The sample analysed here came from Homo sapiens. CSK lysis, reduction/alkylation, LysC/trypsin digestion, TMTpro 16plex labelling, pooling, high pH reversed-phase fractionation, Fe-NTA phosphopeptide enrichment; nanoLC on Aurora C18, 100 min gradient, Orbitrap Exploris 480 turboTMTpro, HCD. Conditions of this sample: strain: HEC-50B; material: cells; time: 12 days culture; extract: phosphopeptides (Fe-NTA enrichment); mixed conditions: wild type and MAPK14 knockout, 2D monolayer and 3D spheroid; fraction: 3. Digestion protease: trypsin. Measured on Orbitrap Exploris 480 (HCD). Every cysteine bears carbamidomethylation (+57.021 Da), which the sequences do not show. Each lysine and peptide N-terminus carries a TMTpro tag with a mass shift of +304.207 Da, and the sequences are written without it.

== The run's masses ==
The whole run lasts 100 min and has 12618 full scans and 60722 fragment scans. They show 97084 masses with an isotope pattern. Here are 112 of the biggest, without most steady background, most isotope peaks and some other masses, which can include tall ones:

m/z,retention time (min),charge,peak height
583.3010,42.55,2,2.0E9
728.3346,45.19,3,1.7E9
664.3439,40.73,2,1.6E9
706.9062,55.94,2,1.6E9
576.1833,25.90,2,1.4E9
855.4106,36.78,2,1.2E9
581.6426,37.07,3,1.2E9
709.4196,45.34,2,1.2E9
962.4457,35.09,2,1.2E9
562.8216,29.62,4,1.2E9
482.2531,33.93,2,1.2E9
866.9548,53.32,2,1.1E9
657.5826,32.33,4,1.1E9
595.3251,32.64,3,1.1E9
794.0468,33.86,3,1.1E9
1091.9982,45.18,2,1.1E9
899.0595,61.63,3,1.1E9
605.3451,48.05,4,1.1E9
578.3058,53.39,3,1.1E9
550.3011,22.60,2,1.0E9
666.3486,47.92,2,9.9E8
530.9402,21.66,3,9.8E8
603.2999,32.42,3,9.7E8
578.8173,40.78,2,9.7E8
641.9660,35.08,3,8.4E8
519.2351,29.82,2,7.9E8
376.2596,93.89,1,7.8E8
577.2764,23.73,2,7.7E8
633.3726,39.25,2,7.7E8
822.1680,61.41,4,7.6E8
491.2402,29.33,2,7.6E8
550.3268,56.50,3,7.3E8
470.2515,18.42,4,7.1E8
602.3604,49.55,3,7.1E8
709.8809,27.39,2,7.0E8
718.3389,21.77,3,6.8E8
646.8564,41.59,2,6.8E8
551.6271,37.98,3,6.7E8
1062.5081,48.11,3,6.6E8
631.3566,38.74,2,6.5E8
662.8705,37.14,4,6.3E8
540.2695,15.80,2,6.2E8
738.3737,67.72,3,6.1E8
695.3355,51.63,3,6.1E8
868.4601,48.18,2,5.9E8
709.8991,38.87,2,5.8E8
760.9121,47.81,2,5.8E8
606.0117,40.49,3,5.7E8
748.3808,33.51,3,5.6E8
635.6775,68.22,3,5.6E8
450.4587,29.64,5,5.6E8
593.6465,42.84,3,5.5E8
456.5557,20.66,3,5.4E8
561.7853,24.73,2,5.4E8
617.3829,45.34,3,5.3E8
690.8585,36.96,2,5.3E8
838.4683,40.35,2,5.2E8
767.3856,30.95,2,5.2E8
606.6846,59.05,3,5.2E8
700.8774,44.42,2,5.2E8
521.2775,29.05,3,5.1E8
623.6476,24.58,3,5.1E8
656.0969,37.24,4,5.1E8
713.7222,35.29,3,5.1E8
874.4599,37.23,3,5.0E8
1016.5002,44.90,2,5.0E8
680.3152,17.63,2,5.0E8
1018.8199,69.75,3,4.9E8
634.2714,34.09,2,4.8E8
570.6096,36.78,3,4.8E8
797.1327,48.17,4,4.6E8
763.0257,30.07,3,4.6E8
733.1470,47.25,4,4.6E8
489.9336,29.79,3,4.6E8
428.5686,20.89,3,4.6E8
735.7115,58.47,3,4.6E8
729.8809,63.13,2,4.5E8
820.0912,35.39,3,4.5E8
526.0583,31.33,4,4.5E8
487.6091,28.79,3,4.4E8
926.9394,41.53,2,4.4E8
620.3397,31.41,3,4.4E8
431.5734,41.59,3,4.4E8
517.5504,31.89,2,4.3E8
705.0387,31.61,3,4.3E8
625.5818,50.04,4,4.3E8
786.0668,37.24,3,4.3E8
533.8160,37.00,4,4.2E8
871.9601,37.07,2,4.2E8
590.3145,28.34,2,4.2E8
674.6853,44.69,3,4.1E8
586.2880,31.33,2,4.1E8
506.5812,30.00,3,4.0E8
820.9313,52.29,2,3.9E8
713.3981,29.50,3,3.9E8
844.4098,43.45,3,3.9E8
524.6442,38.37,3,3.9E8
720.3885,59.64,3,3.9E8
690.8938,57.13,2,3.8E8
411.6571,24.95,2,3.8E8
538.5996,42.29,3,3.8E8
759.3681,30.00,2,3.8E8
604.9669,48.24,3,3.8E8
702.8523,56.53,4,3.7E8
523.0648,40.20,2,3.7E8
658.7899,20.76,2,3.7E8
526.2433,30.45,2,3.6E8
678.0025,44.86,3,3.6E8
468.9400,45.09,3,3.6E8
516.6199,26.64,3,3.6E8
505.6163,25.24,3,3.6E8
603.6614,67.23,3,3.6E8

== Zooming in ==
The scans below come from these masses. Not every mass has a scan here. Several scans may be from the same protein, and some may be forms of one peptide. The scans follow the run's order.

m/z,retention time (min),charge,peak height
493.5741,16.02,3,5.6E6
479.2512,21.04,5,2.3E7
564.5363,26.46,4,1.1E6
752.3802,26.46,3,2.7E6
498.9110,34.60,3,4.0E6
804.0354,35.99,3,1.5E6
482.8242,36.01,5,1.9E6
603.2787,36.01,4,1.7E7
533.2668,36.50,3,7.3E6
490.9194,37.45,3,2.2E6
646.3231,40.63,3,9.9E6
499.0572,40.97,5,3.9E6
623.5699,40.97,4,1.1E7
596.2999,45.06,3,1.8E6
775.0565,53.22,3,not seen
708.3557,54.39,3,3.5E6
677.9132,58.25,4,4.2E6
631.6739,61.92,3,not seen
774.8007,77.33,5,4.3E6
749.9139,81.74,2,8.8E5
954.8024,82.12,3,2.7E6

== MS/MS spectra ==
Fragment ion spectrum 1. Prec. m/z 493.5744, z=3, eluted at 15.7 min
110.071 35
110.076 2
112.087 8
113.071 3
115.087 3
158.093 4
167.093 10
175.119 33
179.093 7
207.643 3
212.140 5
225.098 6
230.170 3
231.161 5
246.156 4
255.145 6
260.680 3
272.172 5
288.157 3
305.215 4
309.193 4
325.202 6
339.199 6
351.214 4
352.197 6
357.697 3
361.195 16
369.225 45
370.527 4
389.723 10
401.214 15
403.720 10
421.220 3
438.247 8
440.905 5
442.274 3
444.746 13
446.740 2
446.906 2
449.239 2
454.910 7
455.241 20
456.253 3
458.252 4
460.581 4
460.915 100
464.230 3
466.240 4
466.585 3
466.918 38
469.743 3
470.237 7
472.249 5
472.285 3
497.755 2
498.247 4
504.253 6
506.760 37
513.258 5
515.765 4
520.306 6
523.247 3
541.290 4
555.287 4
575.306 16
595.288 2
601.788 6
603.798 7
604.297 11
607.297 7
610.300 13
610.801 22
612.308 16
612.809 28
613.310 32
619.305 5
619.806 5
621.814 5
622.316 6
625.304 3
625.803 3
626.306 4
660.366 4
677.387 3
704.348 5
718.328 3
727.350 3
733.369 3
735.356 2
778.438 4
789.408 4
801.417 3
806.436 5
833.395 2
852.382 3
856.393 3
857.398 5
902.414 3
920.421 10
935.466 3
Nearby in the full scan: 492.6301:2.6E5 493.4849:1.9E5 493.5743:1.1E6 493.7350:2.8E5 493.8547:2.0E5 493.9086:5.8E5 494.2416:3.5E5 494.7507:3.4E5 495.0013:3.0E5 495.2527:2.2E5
Peak labels: 110.071 -> immonium H, 112.087 -> immonium R-NH3, 158.093 -> y1-NH3, 175.119 -> y1, 231.161 -> b1(2+), 255.145 -> y2-NH3, 272.172 -> y2, 288.157 -> y5-H3PO4(2+), 305.215 -> whole tag, 339.199 -> b3(2+), 351.214 -> y3-H2O, 352.197 -> y3-NH3, 369.225 -> y3, 403.720 -> b4(2+), 438.247 -> y4-H3PO4, 460.915 -> prec-H3PO4(3+), 472.249 -> b5(2+), 506.760 -> b6-H3PO4(2+), 555.287 -> b7-H3PO4(2+), 575.306 -> y5-H3PO4, 660.366 -> b3-NH3, 677.387 -> b3, 704.348 -> y6-H3PO4, 778.438 -> a4, 789.408 -> b4-NH3, 806.436 -> b4, 833.395 -> y7-H3PO4, 920.421 -> y8-H3PO4
Leading candidate: RSEEHS[+79.9663]PPR
How sure: secure
Also possible: nothing close
Protein: RNA-binding protein 12B (RBM12B, Q8IXT5)

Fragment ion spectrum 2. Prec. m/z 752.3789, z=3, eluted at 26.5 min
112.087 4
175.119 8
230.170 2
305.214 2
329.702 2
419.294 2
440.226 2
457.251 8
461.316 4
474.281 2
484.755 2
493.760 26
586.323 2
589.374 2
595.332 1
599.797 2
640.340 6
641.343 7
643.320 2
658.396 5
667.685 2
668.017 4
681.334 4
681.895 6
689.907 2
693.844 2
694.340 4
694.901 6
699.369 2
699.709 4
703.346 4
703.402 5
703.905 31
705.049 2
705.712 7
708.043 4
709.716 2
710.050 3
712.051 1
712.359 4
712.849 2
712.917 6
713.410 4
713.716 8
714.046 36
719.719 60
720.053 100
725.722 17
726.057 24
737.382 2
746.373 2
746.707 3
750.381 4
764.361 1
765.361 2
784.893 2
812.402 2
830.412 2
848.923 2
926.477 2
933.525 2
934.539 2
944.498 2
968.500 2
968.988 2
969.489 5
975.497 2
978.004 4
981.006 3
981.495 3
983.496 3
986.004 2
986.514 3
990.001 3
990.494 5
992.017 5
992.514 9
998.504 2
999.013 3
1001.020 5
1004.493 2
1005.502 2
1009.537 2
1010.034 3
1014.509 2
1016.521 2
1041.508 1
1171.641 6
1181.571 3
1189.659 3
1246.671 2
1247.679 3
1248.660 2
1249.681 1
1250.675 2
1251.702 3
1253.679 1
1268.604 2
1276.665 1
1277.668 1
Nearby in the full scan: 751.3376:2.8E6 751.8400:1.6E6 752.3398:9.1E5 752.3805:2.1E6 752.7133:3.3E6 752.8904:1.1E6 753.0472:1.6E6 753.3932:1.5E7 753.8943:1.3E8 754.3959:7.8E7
Peak labels: 112.087 -> immonium R-NH3, 175.119 -> y1, 305.214 -> whole tag, 329.702 -> b3-H3PO4(2+), 440.226 -> y4-NH3, 457.251 -> y4, 461.316 -> b1, 484.755 -> y9-H2O(2+), 493.760 -> y9(2+), 586.323 -> b8-H3PO4(2+), 589.374 -> b2, 599.797 -> y11(2+), 643.320 -> y12(2+), 658.396 -> b3-H3PO4, 693.844 -> y13(2+), 719.719 -> prec-H3PO4(3+), 720.053 -> prec-H3PO4(3+) M+1, 737.382 -> b11-H3PO4(2+), 746.373 -> prec-H2O(3+), 746.707 -> prec-NH3(3+), 750.381 -> y14(2+), 784.893 -> y15-H3PO4(2+), 848.923 -> y16-H3PO4(2+), 968.500 -> y9-H2O, 969.489 -> y9-NH3, 986.514 -> y9, 992.017 -> b16-H3PO4(2+), 992.514 -> b16-H3PO4(2+) M+1, 1171.641 -> b8-H3PO4, 1181.571 -> y11-NH3, 1268.604 -> y12-NH3
Leading candidate: RQS[+79.9663]LTSPDSQSARPANR
How sure: secure
Also possible: nothing close
Protein: Probable E3 ubiquitin-protein ligase HERC1 (HERC1, Q15751)

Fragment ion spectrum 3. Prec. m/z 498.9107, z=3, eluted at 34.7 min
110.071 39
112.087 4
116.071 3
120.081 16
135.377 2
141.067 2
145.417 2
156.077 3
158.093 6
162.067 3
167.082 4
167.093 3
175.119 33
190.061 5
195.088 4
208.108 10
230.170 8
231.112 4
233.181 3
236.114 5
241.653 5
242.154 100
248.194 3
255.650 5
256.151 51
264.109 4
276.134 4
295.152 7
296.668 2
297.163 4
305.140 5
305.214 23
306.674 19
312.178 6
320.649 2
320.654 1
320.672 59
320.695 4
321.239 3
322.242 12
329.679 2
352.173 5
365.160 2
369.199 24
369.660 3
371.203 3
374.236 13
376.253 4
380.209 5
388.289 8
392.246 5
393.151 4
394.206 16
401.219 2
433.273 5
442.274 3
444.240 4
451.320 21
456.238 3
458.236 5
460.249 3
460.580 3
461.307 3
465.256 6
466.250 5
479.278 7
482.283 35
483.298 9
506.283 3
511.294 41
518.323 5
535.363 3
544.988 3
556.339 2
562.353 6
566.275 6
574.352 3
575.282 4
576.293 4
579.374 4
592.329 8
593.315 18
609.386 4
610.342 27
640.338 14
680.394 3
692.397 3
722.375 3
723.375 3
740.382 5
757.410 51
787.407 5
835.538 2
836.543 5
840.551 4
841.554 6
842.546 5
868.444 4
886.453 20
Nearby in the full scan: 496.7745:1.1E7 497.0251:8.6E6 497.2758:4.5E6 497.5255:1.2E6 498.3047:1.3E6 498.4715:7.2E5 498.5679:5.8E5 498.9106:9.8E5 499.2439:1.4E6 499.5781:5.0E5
Peak labels: 110.071 -> immonium H, 112.087 -> immonium R-NH3, 120.081 -> immonium F, 158.093 -> y1-NH3, 167.093 -> internal GH-CO, 175.119 -> y1, 195.088 -> internal GH, 256.151 -> b2-H3PO4(2+), 276.134 -> internal FQ, 295.152 -> y2-NH3, 297.163 -> y5-NH3(2+), 305.140 -> b2(2+), 305.214 -> whole tag, 312.178 -> y2, 320.672 -> b3-H3PO4(2+), 352.173 -> y3-NH3, 369.199 -> y3, 369.660 -> b3(2+), 394.206 -> b4-H3PO4(2+), 458.236 -> b5-H3PO4(2+), 465.256 -> y4-NH3, 466.250 -> prec-H3PO4(3+), 482.283 -> y4, 511.294 -> b2-H3PO4, 593.315 -> y5-NH3, 610.342 -> y5, 640.338 -> b3-H3PO4, 740.382 -> y6-NH3, 757.410 -> y6, 787.407 -> b4-H3PO4, 868.444 -> y7-H2O, 886.453 -> y7
Leading candidate: S[+79.9663]HEFQLGHR
How sure: secure
Also possible: nothing close
Protein: Kinase suppressor of Ras 2 (KSR2, Q6VAB6)

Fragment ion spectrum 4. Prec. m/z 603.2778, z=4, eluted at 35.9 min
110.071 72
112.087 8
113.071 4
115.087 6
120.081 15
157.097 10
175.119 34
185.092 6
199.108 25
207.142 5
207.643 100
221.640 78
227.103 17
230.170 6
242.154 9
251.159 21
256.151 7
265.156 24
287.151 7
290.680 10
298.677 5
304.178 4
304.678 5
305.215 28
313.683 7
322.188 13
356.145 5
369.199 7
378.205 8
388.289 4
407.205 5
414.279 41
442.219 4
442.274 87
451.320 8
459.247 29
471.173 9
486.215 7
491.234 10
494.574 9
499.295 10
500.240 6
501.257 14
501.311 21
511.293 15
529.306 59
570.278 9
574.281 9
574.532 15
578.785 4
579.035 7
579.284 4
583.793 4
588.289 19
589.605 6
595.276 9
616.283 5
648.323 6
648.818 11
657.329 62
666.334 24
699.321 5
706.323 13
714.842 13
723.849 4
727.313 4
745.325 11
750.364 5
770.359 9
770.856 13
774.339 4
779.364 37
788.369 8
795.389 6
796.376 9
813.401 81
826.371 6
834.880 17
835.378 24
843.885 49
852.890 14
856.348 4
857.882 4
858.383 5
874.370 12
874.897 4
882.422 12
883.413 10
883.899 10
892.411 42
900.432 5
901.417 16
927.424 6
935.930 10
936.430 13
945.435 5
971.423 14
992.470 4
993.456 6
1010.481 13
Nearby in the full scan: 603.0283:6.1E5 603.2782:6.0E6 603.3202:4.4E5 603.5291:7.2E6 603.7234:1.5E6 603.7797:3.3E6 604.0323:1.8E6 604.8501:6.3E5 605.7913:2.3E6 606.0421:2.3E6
Peak labels: 110.071 -> immonium H, 112.087 -> immonium R-NH3, 120.081 -> immonium F, 157.097 -> internal SP-CO, 175.119 -> y1, 185.092 -> internal SP, 199.108 -> internal PE-CO, 221.640 -> b1(2+), 227.103 -> internal PE, 256.151 -> b2-H2O(2+), 265.156 -> b2(2+), 304.178 -> y2-H2O, 304.678 -> b3-H2O(2+), 305.215 -> whole tag, 313.683 -> b3(2+), 322.188 -> y2, 356.145 -> internal PEE, 369.199 -> b4-H2O(2+), 378.205 -> b4(2+), 407.205 -> y6(2+), 414.279 -> a1, 442.219 -> y3-NH3, 442.274 -> b1, 459.247 -> y3, 471.173 -> internal PEED, 491.234 -> b6-H2O(2+), 500.240 -> b6(2+), 501.311 -> a2, 511.293 -> b2-H2O, 529.306 -> b2, 570.278 -> y4-H2O, 578.785 -> prec-H3PO4(4+), 579.035 -> prec-H3PO4(4+) M+1, 579.284 -> prec-H3PO4(4+) M+2, 583.793 -> y9-H3PO4(2+), 588.289 -> y4, 657.329 -> y10-H3PO4(2+), 699.321 -> y5-NH3, 706.323 -> y10(2+), 714.842 -> y11-H3PO4(2+), 750.364 -> b10-H3PO4(2+), 774.339 -> internal PEEDFR, 779.364 -> y12-H3PO4(2+), 795.389 -> y6-H2O, 796.376 -> y6-NH3, 813.401 -> y6, 843.885 -> y13-H3PO4(2+), 882.422 -> y7-H3PO4, 892.411 -> y14-H3PO4(2+), 935.930 -> y15-H3PO4(2+), 936.430 -> y15-H3PO4(2+) M+1, 1010.481 -> y8-H3PO4
Leading candidate: HSPEEDFRQS[+79.9663]PQEHFR
How sure: secure
Also possible: nothing close
Protein: RNA-binding protein 12B (RBM12B, Q8IXT5)

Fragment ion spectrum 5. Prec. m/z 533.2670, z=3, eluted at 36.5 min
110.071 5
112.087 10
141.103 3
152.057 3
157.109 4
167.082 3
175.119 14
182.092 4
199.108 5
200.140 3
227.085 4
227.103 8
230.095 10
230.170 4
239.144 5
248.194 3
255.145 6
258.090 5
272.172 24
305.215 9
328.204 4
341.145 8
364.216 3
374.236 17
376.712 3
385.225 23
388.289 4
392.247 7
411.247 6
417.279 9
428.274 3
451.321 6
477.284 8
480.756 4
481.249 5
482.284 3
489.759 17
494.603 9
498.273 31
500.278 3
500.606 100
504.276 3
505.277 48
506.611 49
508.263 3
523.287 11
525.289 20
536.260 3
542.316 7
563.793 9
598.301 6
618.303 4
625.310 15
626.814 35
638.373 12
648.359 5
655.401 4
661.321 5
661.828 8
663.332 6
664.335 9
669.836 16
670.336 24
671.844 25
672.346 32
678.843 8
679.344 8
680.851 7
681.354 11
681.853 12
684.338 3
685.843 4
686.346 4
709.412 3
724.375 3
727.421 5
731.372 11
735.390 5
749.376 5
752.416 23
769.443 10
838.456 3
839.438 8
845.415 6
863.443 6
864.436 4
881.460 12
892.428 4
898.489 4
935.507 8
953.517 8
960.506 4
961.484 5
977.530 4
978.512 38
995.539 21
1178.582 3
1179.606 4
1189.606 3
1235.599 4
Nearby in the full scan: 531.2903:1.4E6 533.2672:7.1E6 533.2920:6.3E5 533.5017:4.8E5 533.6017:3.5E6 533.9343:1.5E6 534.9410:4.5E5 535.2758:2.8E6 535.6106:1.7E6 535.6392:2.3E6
Peak labels: 112.087 -> immonium R-NH3, 157.109 -> y1-H2O, 175.119 -> y1, 199.108 -> internal PE-CO, 227.103 -> internal PE, 255.145 -> y2-NH3, 272.172 -> y2, 305.215 -> whole tag, 328.204 -> y5(2+), 341.145 -> internal PEN, 376.712 -> y6-NH3(2+), 385.225 -> y6(2+), 411.247 -> y3-NH3, 428.274 -> y3, 489.759 -> y8-NH3(2+), 498.273 -> y8(2+), 500.606 -> prec-H3PO4(3+), 505.277 -> b2-H3PO4, 525.289 -> y4-NH3, 542.316 -> y4, 563.793 -> y9(2+), 638.373 -> y5-NH3, 655.401 -> y5, 724.375 -> internal PENLNR, 731.372 -> b4-H3PO4, 752.416 -> y6-NH3, 769.443 -> y6, 845.415 -> b5-H3PO4, 881.460 -> y7-NH3, 898.489 -> y7, 977.530 -> y8-H2O, 978.512 -> y8-NH3, 995.539 -> y8
Leading candidate: S[+79.9663]MPENLNRPR
How sure: secure
Also possible: nothing close
Protein: M-phase inducer phosphatase 3 (CDC25C, P30307)

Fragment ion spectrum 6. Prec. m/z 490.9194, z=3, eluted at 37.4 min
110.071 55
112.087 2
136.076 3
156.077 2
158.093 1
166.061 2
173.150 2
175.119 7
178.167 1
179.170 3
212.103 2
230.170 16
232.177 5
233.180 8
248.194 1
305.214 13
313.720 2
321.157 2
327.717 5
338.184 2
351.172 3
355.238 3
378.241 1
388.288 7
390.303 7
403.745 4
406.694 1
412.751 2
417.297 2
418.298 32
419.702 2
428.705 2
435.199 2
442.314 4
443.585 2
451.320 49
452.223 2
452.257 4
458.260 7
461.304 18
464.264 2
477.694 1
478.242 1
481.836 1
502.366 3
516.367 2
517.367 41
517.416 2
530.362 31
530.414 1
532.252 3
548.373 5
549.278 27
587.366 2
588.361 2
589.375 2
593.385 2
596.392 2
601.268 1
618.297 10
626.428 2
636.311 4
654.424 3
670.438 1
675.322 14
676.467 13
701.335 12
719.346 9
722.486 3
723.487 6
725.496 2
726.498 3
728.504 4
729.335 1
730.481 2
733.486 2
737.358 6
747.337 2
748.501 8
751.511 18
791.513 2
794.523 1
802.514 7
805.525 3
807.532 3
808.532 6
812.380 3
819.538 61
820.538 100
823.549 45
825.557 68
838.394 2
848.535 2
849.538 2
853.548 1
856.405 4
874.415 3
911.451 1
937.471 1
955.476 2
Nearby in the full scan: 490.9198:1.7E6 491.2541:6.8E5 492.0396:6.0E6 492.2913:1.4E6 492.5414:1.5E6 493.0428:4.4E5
Peak labels: 110.071 -> immonium H, 112.087 -> immonium R-NH3, 136.076 -> immonium Y, 158.093 -> y1-NH3, 175.119 -> y1, 305.214 -> whole tag, 321.157 -> y2-NH3, 327.717 -> b3(2+), 338.184 -> y2, 378.241 -> b4(2+), 390.303 -> a1, 412.751 -> b5-H3PO4(2+), 418.298 -> b1, 428.705 -> y7-H3PO4(2+), 435.199 -> y3-NH3, 452.223 -> y3, 458.260 -> prec-H3PO4(3+), 477.694 -> y7(2+), 478.242 -> y8-H3PO4(2+), 517.367 -> b2, 532.252 -> y4-NH3, 549.278 -> y4, 618.297 -> y5-H3PO4, 626.428 -> a3, 654.424 -> b3, 719.346 -> y6-H3PO4, 856.405 -> y7-H3PO4, 955.476 -> y8-H3PO4
Leading candidate: LVHTS[+79.9663]PNYR
How sure: favoured
Also possible: LVHT[+79.9663]SPNYR - outside chance
Protein: Probable E3 ubiquitin-protein ligase HERC1 (HERC1, Q15751)

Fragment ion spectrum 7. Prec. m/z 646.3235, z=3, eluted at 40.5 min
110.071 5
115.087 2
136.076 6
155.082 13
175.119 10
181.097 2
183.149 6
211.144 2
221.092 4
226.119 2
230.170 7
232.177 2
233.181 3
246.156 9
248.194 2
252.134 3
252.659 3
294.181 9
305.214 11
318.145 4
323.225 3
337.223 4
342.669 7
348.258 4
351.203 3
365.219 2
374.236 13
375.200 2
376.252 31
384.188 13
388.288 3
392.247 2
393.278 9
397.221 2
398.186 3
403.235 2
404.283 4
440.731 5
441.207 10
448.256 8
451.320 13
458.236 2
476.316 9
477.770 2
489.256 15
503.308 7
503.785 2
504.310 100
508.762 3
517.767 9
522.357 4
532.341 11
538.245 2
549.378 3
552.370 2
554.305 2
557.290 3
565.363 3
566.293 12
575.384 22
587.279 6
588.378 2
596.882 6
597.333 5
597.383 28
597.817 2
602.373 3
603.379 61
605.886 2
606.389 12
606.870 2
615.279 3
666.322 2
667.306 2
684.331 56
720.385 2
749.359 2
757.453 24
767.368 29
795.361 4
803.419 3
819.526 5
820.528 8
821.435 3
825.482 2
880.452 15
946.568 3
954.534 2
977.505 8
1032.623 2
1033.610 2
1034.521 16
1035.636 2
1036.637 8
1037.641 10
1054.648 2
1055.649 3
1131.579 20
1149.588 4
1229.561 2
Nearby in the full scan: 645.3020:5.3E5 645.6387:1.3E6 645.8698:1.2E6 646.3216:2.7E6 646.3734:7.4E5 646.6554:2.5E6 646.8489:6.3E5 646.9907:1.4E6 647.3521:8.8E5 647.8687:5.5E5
Peak labels: no assignments
Leading candidate: none found

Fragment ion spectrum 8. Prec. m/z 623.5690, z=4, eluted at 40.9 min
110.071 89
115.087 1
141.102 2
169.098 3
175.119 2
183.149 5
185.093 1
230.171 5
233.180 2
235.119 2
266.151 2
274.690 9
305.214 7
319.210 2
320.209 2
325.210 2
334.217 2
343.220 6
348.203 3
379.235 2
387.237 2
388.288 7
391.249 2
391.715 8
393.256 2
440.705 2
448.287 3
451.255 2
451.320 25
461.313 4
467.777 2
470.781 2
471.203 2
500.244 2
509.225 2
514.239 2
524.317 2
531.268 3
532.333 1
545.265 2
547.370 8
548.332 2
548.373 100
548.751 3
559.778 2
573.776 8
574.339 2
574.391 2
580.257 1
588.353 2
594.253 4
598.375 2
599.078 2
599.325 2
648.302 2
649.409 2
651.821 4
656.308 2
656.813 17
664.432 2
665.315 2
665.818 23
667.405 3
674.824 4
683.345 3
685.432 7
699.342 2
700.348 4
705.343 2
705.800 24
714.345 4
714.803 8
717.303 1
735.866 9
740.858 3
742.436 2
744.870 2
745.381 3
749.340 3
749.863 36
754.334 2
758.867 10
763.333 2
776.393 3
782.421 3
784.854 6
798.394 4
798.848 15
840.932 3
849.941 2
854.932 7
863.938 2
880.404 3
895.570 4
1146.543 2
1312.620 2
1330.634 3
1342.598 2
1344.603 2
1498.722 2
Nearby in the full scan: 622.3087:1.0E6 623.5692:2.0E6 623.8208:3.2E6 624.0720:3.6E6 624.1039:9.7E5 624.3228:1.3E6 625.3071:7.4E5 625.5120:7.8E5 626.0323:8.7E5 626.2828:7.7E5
Peak labels: 110.071 -> immonium H, 141.102 -> internal PA-CO, 169.098 -> internal PA, 185.093 -> internal PS, 235.119 -> internal HP, 266.151 -> internal PAP, 274.690 -> y2(2+), 305.214 -> whole tag, 343.220 -> y3(2+), 348.203 -> internal PLH, 379.235 -> internal PAPL, 391.249 -> y4-NH3(2+), 391.715 -> b4-H3PO4(2+), 440.705 -> b4(2+), 448.287 -> y5(2+), 451.320 -> y1, 461.313 -> b1, 509.225 -> b10(3+), 514.239 -> b5(2+), 532.333 -> y7(2+), 545.265 -> b6-H3PO4(2+), 548.373 -> y2, 573.776 -> b7-H3PO4(2+), 594.253 -> b6(2+), 598.375 -> b2, 599.078 -> prec-H3PO4(4+), 599.325 -> prec-H3PO4(4+) M+1, 665.818 -> b9-H3PO4(2+), 685.432 -> y3, 705.800 -> b9-H2O(2+), 714.345 -> b10-H3PO4(2+), 714.803 -> b9(2+), 749.863 -> b11-H3PO4(2+), 754.334 -> b10-H2O(2+), 763.333 -> b10(2+), 782.421 -> b4-H3PO4, 798.394 -> b12-H3PO4(2+), 798.848 -> b11(2+), 854.932 -> b13-H3PO4(2+), 880.404 -> b4, 895.570 -> y5, 1146.543 -> b7-H3PO4, 1330.634 -> b9-H3PO4, 1498.722 -> b11-H3PO4
Leading candidate: RHS[+79.9663]DFCGPSPAPLHPK
How sure: secure
Also possible: nothing close
Protein: MAP/microtubule affinity-regulating kinase 4 (MARK4, Q96L34)

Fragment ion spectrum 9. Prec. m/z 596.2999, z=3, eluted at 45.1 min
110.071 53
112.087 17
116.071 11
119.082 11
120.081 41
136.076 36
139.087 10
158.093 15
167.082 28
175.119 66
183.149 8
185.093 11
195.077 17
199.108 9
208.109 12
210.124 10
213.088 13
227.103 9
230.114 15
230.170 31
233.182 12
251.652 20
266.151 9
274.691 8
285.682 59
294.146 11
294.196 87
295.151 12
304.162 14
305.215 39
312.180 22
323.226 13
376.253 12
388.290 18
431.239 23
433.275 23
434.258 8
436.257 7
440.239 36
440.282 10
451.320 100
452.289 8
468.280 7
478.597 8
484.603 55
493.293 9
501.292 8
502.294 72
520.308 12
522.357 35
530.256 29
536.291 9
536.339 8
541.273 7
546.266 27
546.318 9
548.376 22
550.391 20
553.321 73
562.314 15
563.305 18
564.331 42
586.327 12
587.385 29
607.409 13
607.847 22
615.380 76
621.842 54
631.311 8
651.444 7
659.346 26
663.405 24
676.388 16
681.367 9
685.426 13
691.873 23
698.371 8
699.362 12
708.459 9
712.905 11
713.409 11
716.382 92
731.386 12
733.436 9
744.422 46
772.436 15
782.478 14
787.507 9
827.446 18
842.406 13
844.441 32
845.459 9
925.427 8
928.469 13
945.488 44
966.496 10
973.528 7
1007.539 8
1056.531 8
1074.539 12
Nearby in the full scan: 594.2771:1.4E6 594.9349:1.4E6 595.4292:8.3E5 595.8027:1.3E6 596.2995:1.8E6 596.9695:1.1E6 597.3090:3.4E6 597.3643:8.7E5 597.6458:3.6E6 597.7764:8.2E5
Peak labels: 110.071 -> immonium H, 112.087 -> immonium R-NH3, 136.076 -> immonium Y, 158.093 -> y1-NH3, 175.119 -> y1, 295.151 -> y2-NH3, 305.215 -> whole tag, 312.180 -> y2, 433.275 -> b1, 440.239 -> y3, 502.294 -> b2-H3PO4, 536.291 -> y4-NH3, 553.321 -> y4, 615.380 -> b3-H3PO4, 699.362 -> y5-NH3, 716.382 -> y5, 744.422 -> b4-H3PO4, 842.406 -> b4, 844.441 -> y6, 845.459 -> b5-H3PO4, 925.427 -> b5-H2O, 928.469 -> y7-NH3, 945.488 -> y7, 973.528 -> b6-H3PO4, 1056.531 -> y8-H2O, 1074.539 -> y8
Leading candidate: QS[+79.9663]LETQYLQHR
How sure: secure
Also possible: nothing close
Protein: Serine/threonine-protein kinase SIK2 (SIK2, Q9H0K1)

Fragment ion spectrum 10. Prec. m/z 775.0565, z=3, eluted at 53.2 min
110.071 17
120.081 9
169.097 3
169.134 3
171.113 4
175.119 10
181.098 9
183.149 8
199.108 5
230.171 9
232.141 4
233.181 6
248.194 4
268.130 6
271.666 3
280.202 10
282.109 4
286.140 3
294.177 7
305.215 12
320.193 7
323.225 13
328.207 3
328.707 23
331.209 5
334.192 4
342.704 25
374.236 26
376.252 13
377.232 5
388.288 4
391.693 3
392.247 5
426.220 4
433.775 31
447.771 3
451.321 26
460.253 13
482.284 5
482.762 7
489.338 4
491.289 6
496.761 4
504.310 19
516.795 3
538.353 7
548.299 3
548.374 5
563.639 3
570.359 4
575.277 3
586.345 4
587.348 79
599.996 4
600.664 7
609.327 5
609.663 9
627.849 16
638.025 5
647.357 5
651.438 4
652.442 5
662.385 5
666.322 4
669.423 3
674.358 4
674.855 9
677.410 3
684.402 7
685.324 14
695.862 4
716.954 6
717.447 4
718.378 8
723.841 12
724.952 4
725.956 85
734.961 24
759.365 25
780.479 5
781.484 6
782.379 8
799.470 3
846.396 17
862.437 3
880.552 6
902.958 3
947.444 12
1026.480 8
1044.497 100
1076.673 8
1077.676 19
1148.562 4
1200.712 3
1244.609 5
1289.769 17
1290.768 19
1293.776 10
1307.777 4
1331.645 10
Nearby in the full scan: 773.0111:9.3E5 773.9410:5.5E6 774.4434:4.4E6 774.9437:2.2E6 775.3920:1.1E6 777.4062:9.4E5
Peak labels: 175.119 -> y1, 232.141 -> y2, 268.130 -> internal PTS-H2O, 286.140 -> internal PTS, 305.215 -> whole tag, 331.209 -> y3, 376.252 -> b1, 460.253 -> y4, 504.310 -> b2, 575.277 -> y5, 587.348 -> b3-H3PO4, 666.322 -> y13(2+), 684.402 -> b4-H3PO4, 685.324 -> b3, 759.365 -> y7, 782.379 -> b4, 846.396 -> y8, 947.444 -> y9, 1026.480 -> y10-H2O, 1044.497 -> y10, 1148.562 -> b8-H2O, 1244.609 -> y12, 1331.645 -> y13
Leading candidate: AQT[+79.9663]PPISSLPTSPSDEVGR
How sure: secure
Also possible: nothing close
Protein: Probable E3 ubiquitin-protein ligase HERC1 (HERC1, Q15751)

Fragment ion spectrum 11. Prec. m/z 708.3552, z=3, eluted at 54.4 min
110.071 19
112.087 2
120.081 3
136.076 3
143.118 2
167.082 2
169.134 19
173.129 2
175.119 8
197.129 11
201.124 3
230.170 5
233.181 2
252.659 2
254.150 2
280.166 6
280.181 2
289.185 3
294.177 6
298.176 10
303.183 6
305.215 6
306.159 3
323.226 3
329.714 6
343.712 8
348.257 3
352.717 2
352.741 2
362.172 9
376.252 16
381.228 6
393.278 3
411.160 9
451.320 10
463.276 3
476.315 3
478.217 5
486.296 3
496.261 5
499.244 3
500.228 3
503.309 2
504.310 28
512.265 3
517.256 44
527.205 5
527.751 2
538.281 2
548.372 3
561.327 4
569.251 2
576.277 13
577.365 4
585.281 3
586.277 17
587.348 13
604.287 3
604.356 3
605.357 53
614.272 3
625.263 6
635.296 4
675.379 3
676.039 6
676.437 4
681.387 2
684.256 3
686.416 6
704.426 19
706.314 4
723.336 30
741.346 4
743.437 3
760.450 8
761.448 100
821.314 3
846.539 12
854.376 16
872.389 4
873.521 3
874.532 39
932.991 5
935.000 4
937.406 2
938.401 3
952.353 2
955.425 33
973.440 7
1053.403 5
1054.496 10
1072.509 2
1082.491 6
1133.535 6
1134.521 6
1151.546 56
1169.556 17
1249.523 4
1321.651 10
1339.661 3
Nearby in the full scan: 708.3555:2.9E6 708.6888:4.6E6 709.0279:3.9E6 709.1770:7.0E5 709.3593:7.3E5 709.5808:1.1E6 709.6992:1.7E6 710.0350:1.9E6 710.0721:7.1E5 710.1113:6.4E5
Peak labels: 110.071 -> immonium H, 112.087 -> immonium R-NH3, 169.134 -> internal PV-CO, 173.129 -> internal TV-CO, 175.119 -> y1, 197.129 -> internal PV, 201.124 -> internal TV, 280.166 -> internal PVT-H2O, 298.176 -> internal PVT, 305.215 -> whole tag, 306.159 -> y2, 348.257 -> a1, 362.172 -> y6-H3PO4(2+), 376.252 -> b1, 411.160 -> y6(2+), 476.315 -> a2, 478.217 -> y8-H3PO4(2+), 486.296 -> b2-H2O, 499.244 -> y4-H2O, 500.228 -> y4-NH3, 504.310 -> b2, 517.256 -> y4, 527.205 -> y8(2+), 527.751 -> y9-H3PO4(2+), 576.277 -> y10-H3PO4(2+), 577.365 -> a3, 586.277 -> y5-H3PO4, 587.348 -> b3-H2O, 605.357 -> b3, 625.263 -> y10(2+), 676.437 -> a4, 684.256 -> y5, 686.416 -> b4-H2O, 704.426 -> b4, 723.336 -> y6-H3PO4, 743.437 -> b5-H2O, 761.448 -> b5, 821.314 -> y6, 846.539 -> a6, 854.376 -> y7-H3PO4, 874.532 -> b6, 952.353 -> y7, 955.425 -> y8-H3PO4, 1053.403 -> y8, 1054.496 -> y9-H3PO4, 1151.546 -> y10-H3PO4, 1249.523 -> y10, 1321.651 -> y12-H3PO4
Leading candidate: AQTVGLPVTMHS[+79.9663]PNMR
How sure: secure
Also possible: nothing close
Protein: Serine/threonine-protein kinase SIK2 (SIK2, Q9H0K1)

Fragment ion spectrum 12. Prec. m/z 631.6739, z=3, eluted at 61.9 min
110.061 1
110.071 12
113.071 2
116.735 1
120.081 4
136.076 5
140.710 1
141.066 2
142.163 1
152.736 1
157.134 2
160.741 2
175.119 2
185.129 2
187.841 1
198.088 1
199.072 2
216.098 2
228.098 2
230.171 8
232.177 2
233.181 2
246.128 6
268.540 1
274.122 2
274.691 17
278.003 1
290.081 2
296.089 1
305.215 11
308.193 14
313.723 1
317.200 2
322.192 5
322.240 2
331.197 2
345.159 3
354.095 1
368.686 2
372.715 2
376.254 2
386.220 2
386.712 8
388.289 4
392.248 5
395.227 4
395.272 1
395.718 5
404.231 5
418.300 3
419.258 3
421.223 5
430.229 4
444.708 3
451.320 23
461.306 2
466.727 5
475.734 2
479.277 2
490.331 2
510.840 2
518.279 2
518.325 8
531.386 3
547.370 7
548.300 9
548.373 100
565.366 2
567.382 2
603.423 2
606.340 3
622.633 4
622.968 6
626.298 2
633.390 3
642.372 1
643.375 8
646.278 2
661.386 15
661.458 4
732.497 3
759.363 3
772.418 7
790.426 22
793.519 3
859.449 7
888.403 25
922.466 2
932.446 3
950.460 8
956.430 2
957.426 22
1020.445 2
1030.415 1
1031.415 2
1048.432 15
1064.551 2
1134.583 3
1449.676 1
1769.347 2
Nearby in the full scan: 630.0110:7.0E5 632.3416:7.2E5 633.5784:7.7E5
Peak labels: no assignments
Leading candidate: no peptide assigned

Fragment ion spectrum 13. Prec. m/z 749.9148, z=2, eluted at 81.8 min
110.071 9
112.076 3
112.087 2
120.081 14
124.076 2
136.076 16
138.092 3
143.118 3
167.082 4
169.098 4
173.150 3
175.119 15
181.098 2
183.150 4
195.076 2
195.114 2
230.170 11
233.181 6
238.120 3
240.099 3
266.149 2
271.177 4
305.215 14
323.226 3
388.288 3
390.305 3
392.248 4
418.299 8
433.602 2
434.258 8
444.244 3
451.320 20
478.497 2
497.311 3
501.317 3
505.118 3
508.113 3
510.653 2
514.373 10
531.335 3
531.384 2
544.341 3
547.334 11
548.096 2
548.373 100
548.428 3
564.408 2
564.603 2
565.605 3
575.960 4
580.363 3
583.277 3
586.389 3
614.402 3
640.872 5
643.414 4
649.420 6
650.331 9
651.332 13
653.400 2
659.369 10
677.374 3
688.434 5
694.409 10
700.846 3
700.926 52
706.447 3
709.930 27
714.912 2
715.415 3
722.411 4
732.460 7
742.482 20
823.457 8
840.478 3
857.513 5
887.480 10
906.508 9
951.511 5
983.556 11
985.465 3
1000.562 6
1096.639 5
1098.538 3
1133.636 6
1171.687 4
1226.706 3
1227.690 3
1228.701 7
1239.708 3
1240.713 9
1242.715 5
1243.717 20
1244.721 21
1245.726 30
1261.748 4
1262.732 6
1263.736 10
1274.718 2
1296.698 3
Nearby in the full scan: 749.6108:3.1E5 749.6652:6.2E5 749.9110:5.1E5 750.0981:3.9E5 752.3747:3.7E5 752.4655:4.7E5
Peak labels: 112.087 -> immonium R-NH3, 175.119 -> y1, 271.177 -> y2-NH3, 305.215 -> whole tag, 390.305 -> a1, 418.299 -> b1, 514.373 -> y4, 544.341 -> b3-H3PO4, 643.414 -> y5, 659.369 -> b4-H3PO4, 700.926 -> prec-H3PO4(2+), 742.482 -> y6, 840.478 -> y7-NH3, 857.513 -> y7, 887.480 -> b6-H3PO4, 983.556 -> y9-H3PO4, 985.465 -> b6, 1000.562 -> b7-H3PO4, 1098.538 -> b7
Leading candidate: IGS[+79.9663]DVELLLR
How sure: secure
Also possible: nothing close
Protein: Complex III assembly factor LYRM7 (LYRM7, Q5U5X0)

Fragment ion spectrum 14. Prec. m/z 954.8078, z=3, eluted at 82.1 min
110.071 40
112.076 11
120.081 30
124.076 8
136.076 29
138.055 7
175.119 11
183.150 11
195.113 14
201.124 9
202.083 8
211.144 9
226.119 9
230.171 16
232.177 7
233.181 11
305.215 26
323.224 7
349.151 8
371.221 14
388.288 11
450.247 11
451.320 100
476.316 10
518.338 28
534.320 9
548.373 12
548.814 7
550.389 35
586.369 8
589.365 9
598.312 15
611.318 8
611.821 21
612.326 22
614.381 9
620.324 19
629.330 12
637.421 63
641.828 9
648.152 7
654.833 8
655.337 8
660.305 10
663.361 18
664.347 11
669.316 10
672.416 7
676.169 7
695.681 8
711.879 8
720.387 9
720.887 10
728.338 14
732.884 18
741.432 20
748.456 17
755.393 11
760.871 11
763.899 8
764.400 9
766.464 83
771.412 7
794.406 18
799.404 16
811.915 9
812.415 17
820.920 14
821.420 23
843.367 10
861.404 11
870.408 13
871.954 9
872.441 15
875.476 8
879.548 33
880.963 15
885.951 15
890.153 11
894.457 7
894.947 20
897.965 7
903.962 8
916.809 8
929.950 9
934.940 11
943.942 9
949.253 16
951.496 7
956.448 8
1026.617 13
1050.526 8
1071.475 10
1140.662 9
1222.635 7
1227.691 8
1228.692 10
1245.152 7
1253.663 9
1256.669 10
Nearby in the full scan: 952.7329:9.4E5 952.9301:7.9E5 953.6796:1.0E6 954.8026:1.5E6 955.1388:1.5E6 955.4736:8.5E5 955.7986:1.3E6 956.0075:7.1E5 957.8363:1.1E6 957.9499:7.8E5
Peak labels: 120.081 -> immonium F, 305.215 -> whole tag, 349.151 -> internal SNF, 371.221 -> b5-H3PO4(2+), 451.320 -> y1, 518.338 -> b2, 550.389 -> y2, 637.421 -> y3, 669.316 -> b11-H3PO4(2+), 672.416 -> b4, 741.432 -> b5-H3PO4, 748.456 -> y4-H2O, 766.464 -> y4, 879.548 -> y5, 1026.617 -> y6, 1140.662 -> y7, 1227.691 -> y8, 1228.692 -> y8 M+1
Leading candidate: GRPGS[+79.9663]GTS[+79.9663]GVDSLSNFIESVK
How sure: uncertain
Also possible: GRPGS[+79.9663]GTSGVDS[+79.9663]LSNFIESVK - uncertain; GRPGS[+79.9663]GT[+79.9663]SGVDSLSNFIESVK - outside chance; GRPGS[+79.9663]GTSGVDSLS[+79.9663]NFIESVK - outside chance
Protein: RNA-binding protein 12B (RBM12B, Q8IXT5)

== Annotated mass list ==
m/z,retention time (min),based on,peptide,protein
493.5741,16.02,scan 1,RSEEHS[+79.9663]PPR,RBM12B
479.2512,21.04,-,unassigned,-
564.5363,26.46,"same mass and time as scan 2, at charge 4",RQS[+79.9663]LTSPDSQSARPANR,HERC1
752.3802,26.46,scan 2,RQS[+79.9663]LTSPDSQSARPANR,HERC1
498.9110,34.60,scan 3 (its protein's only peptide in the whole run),S[+79.9663]HEFQLGHR,KSR2 (rests on one peptide)
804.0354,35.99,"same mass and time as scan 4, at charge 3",HSPEEDFRQS[+79.9663]PQEHFR,RBM12B
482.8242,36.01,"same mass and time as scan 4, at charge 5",HSPEEDFRQS[+79.9663]PQEHFR,RBM12B
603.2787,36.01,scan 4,HSPEEDFRQS[+79.9663]PQEHFR,RBM12B
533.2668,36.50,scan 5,S[+79.9663]MPENLNRPR,CDC25C
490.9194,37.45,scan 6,LVHTS[+79.9663]PNYR (site uncertain),HERC1
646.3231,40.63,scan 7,unassigned,-
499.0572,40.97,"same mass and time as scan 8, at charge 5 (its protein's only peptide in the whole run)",RHS[+79.9663]DFCGPSPAPLHPK,MARK4 (rests on one peptide)
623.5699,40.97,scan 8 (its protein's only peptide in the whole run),RHS[+79.9663]DFCGPSPAPLHPK,MARK4 (rests on one peptide)
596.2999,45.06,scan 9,QS[+79.9663]LETQYLQHR,SIK2
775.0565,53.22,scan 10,AQT[+79.9663]PPISSLPTSPSDEVGR,HERC1
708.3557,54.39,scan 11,AQTVGLPVTMHS[+79.9663]PNMR,SIK2
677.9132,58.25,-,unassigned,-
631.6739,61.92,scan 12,unassigned,-
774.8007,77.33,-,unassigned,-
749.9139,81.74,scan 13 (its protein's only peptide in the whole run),IGS[+79.9663]DVELLLR,LYRM7 (rests on one peptide)
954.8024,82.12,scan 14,GRPGS[+79.9663]GTS[+79.9663]GVDSLSNFIESVK (site uncertain),RBM12B

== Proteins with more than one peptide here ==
- Scans 1, 4 and 14: 3 peptides of RNA-binding protein 12B (RBM12B, Q8IXT5). These scans cover residues 94-114, 249-257 and 709-724 of its 1001 residues.
- Scans 2, 6 and 10: 3 peptides of Probable E3 ubiquitin-protein ligase HERC1 (HERC1, Q15751). These scans cover residues 1498-1506 and 2699-2734 of its 4861 residues.
- Scans 9 and 11: 2 peptides of Serine/threonine-protein kinase SIK2 (SIK2, Q9H0K1). These scans cover residues 368-383 and 673-683 of its 926 residues.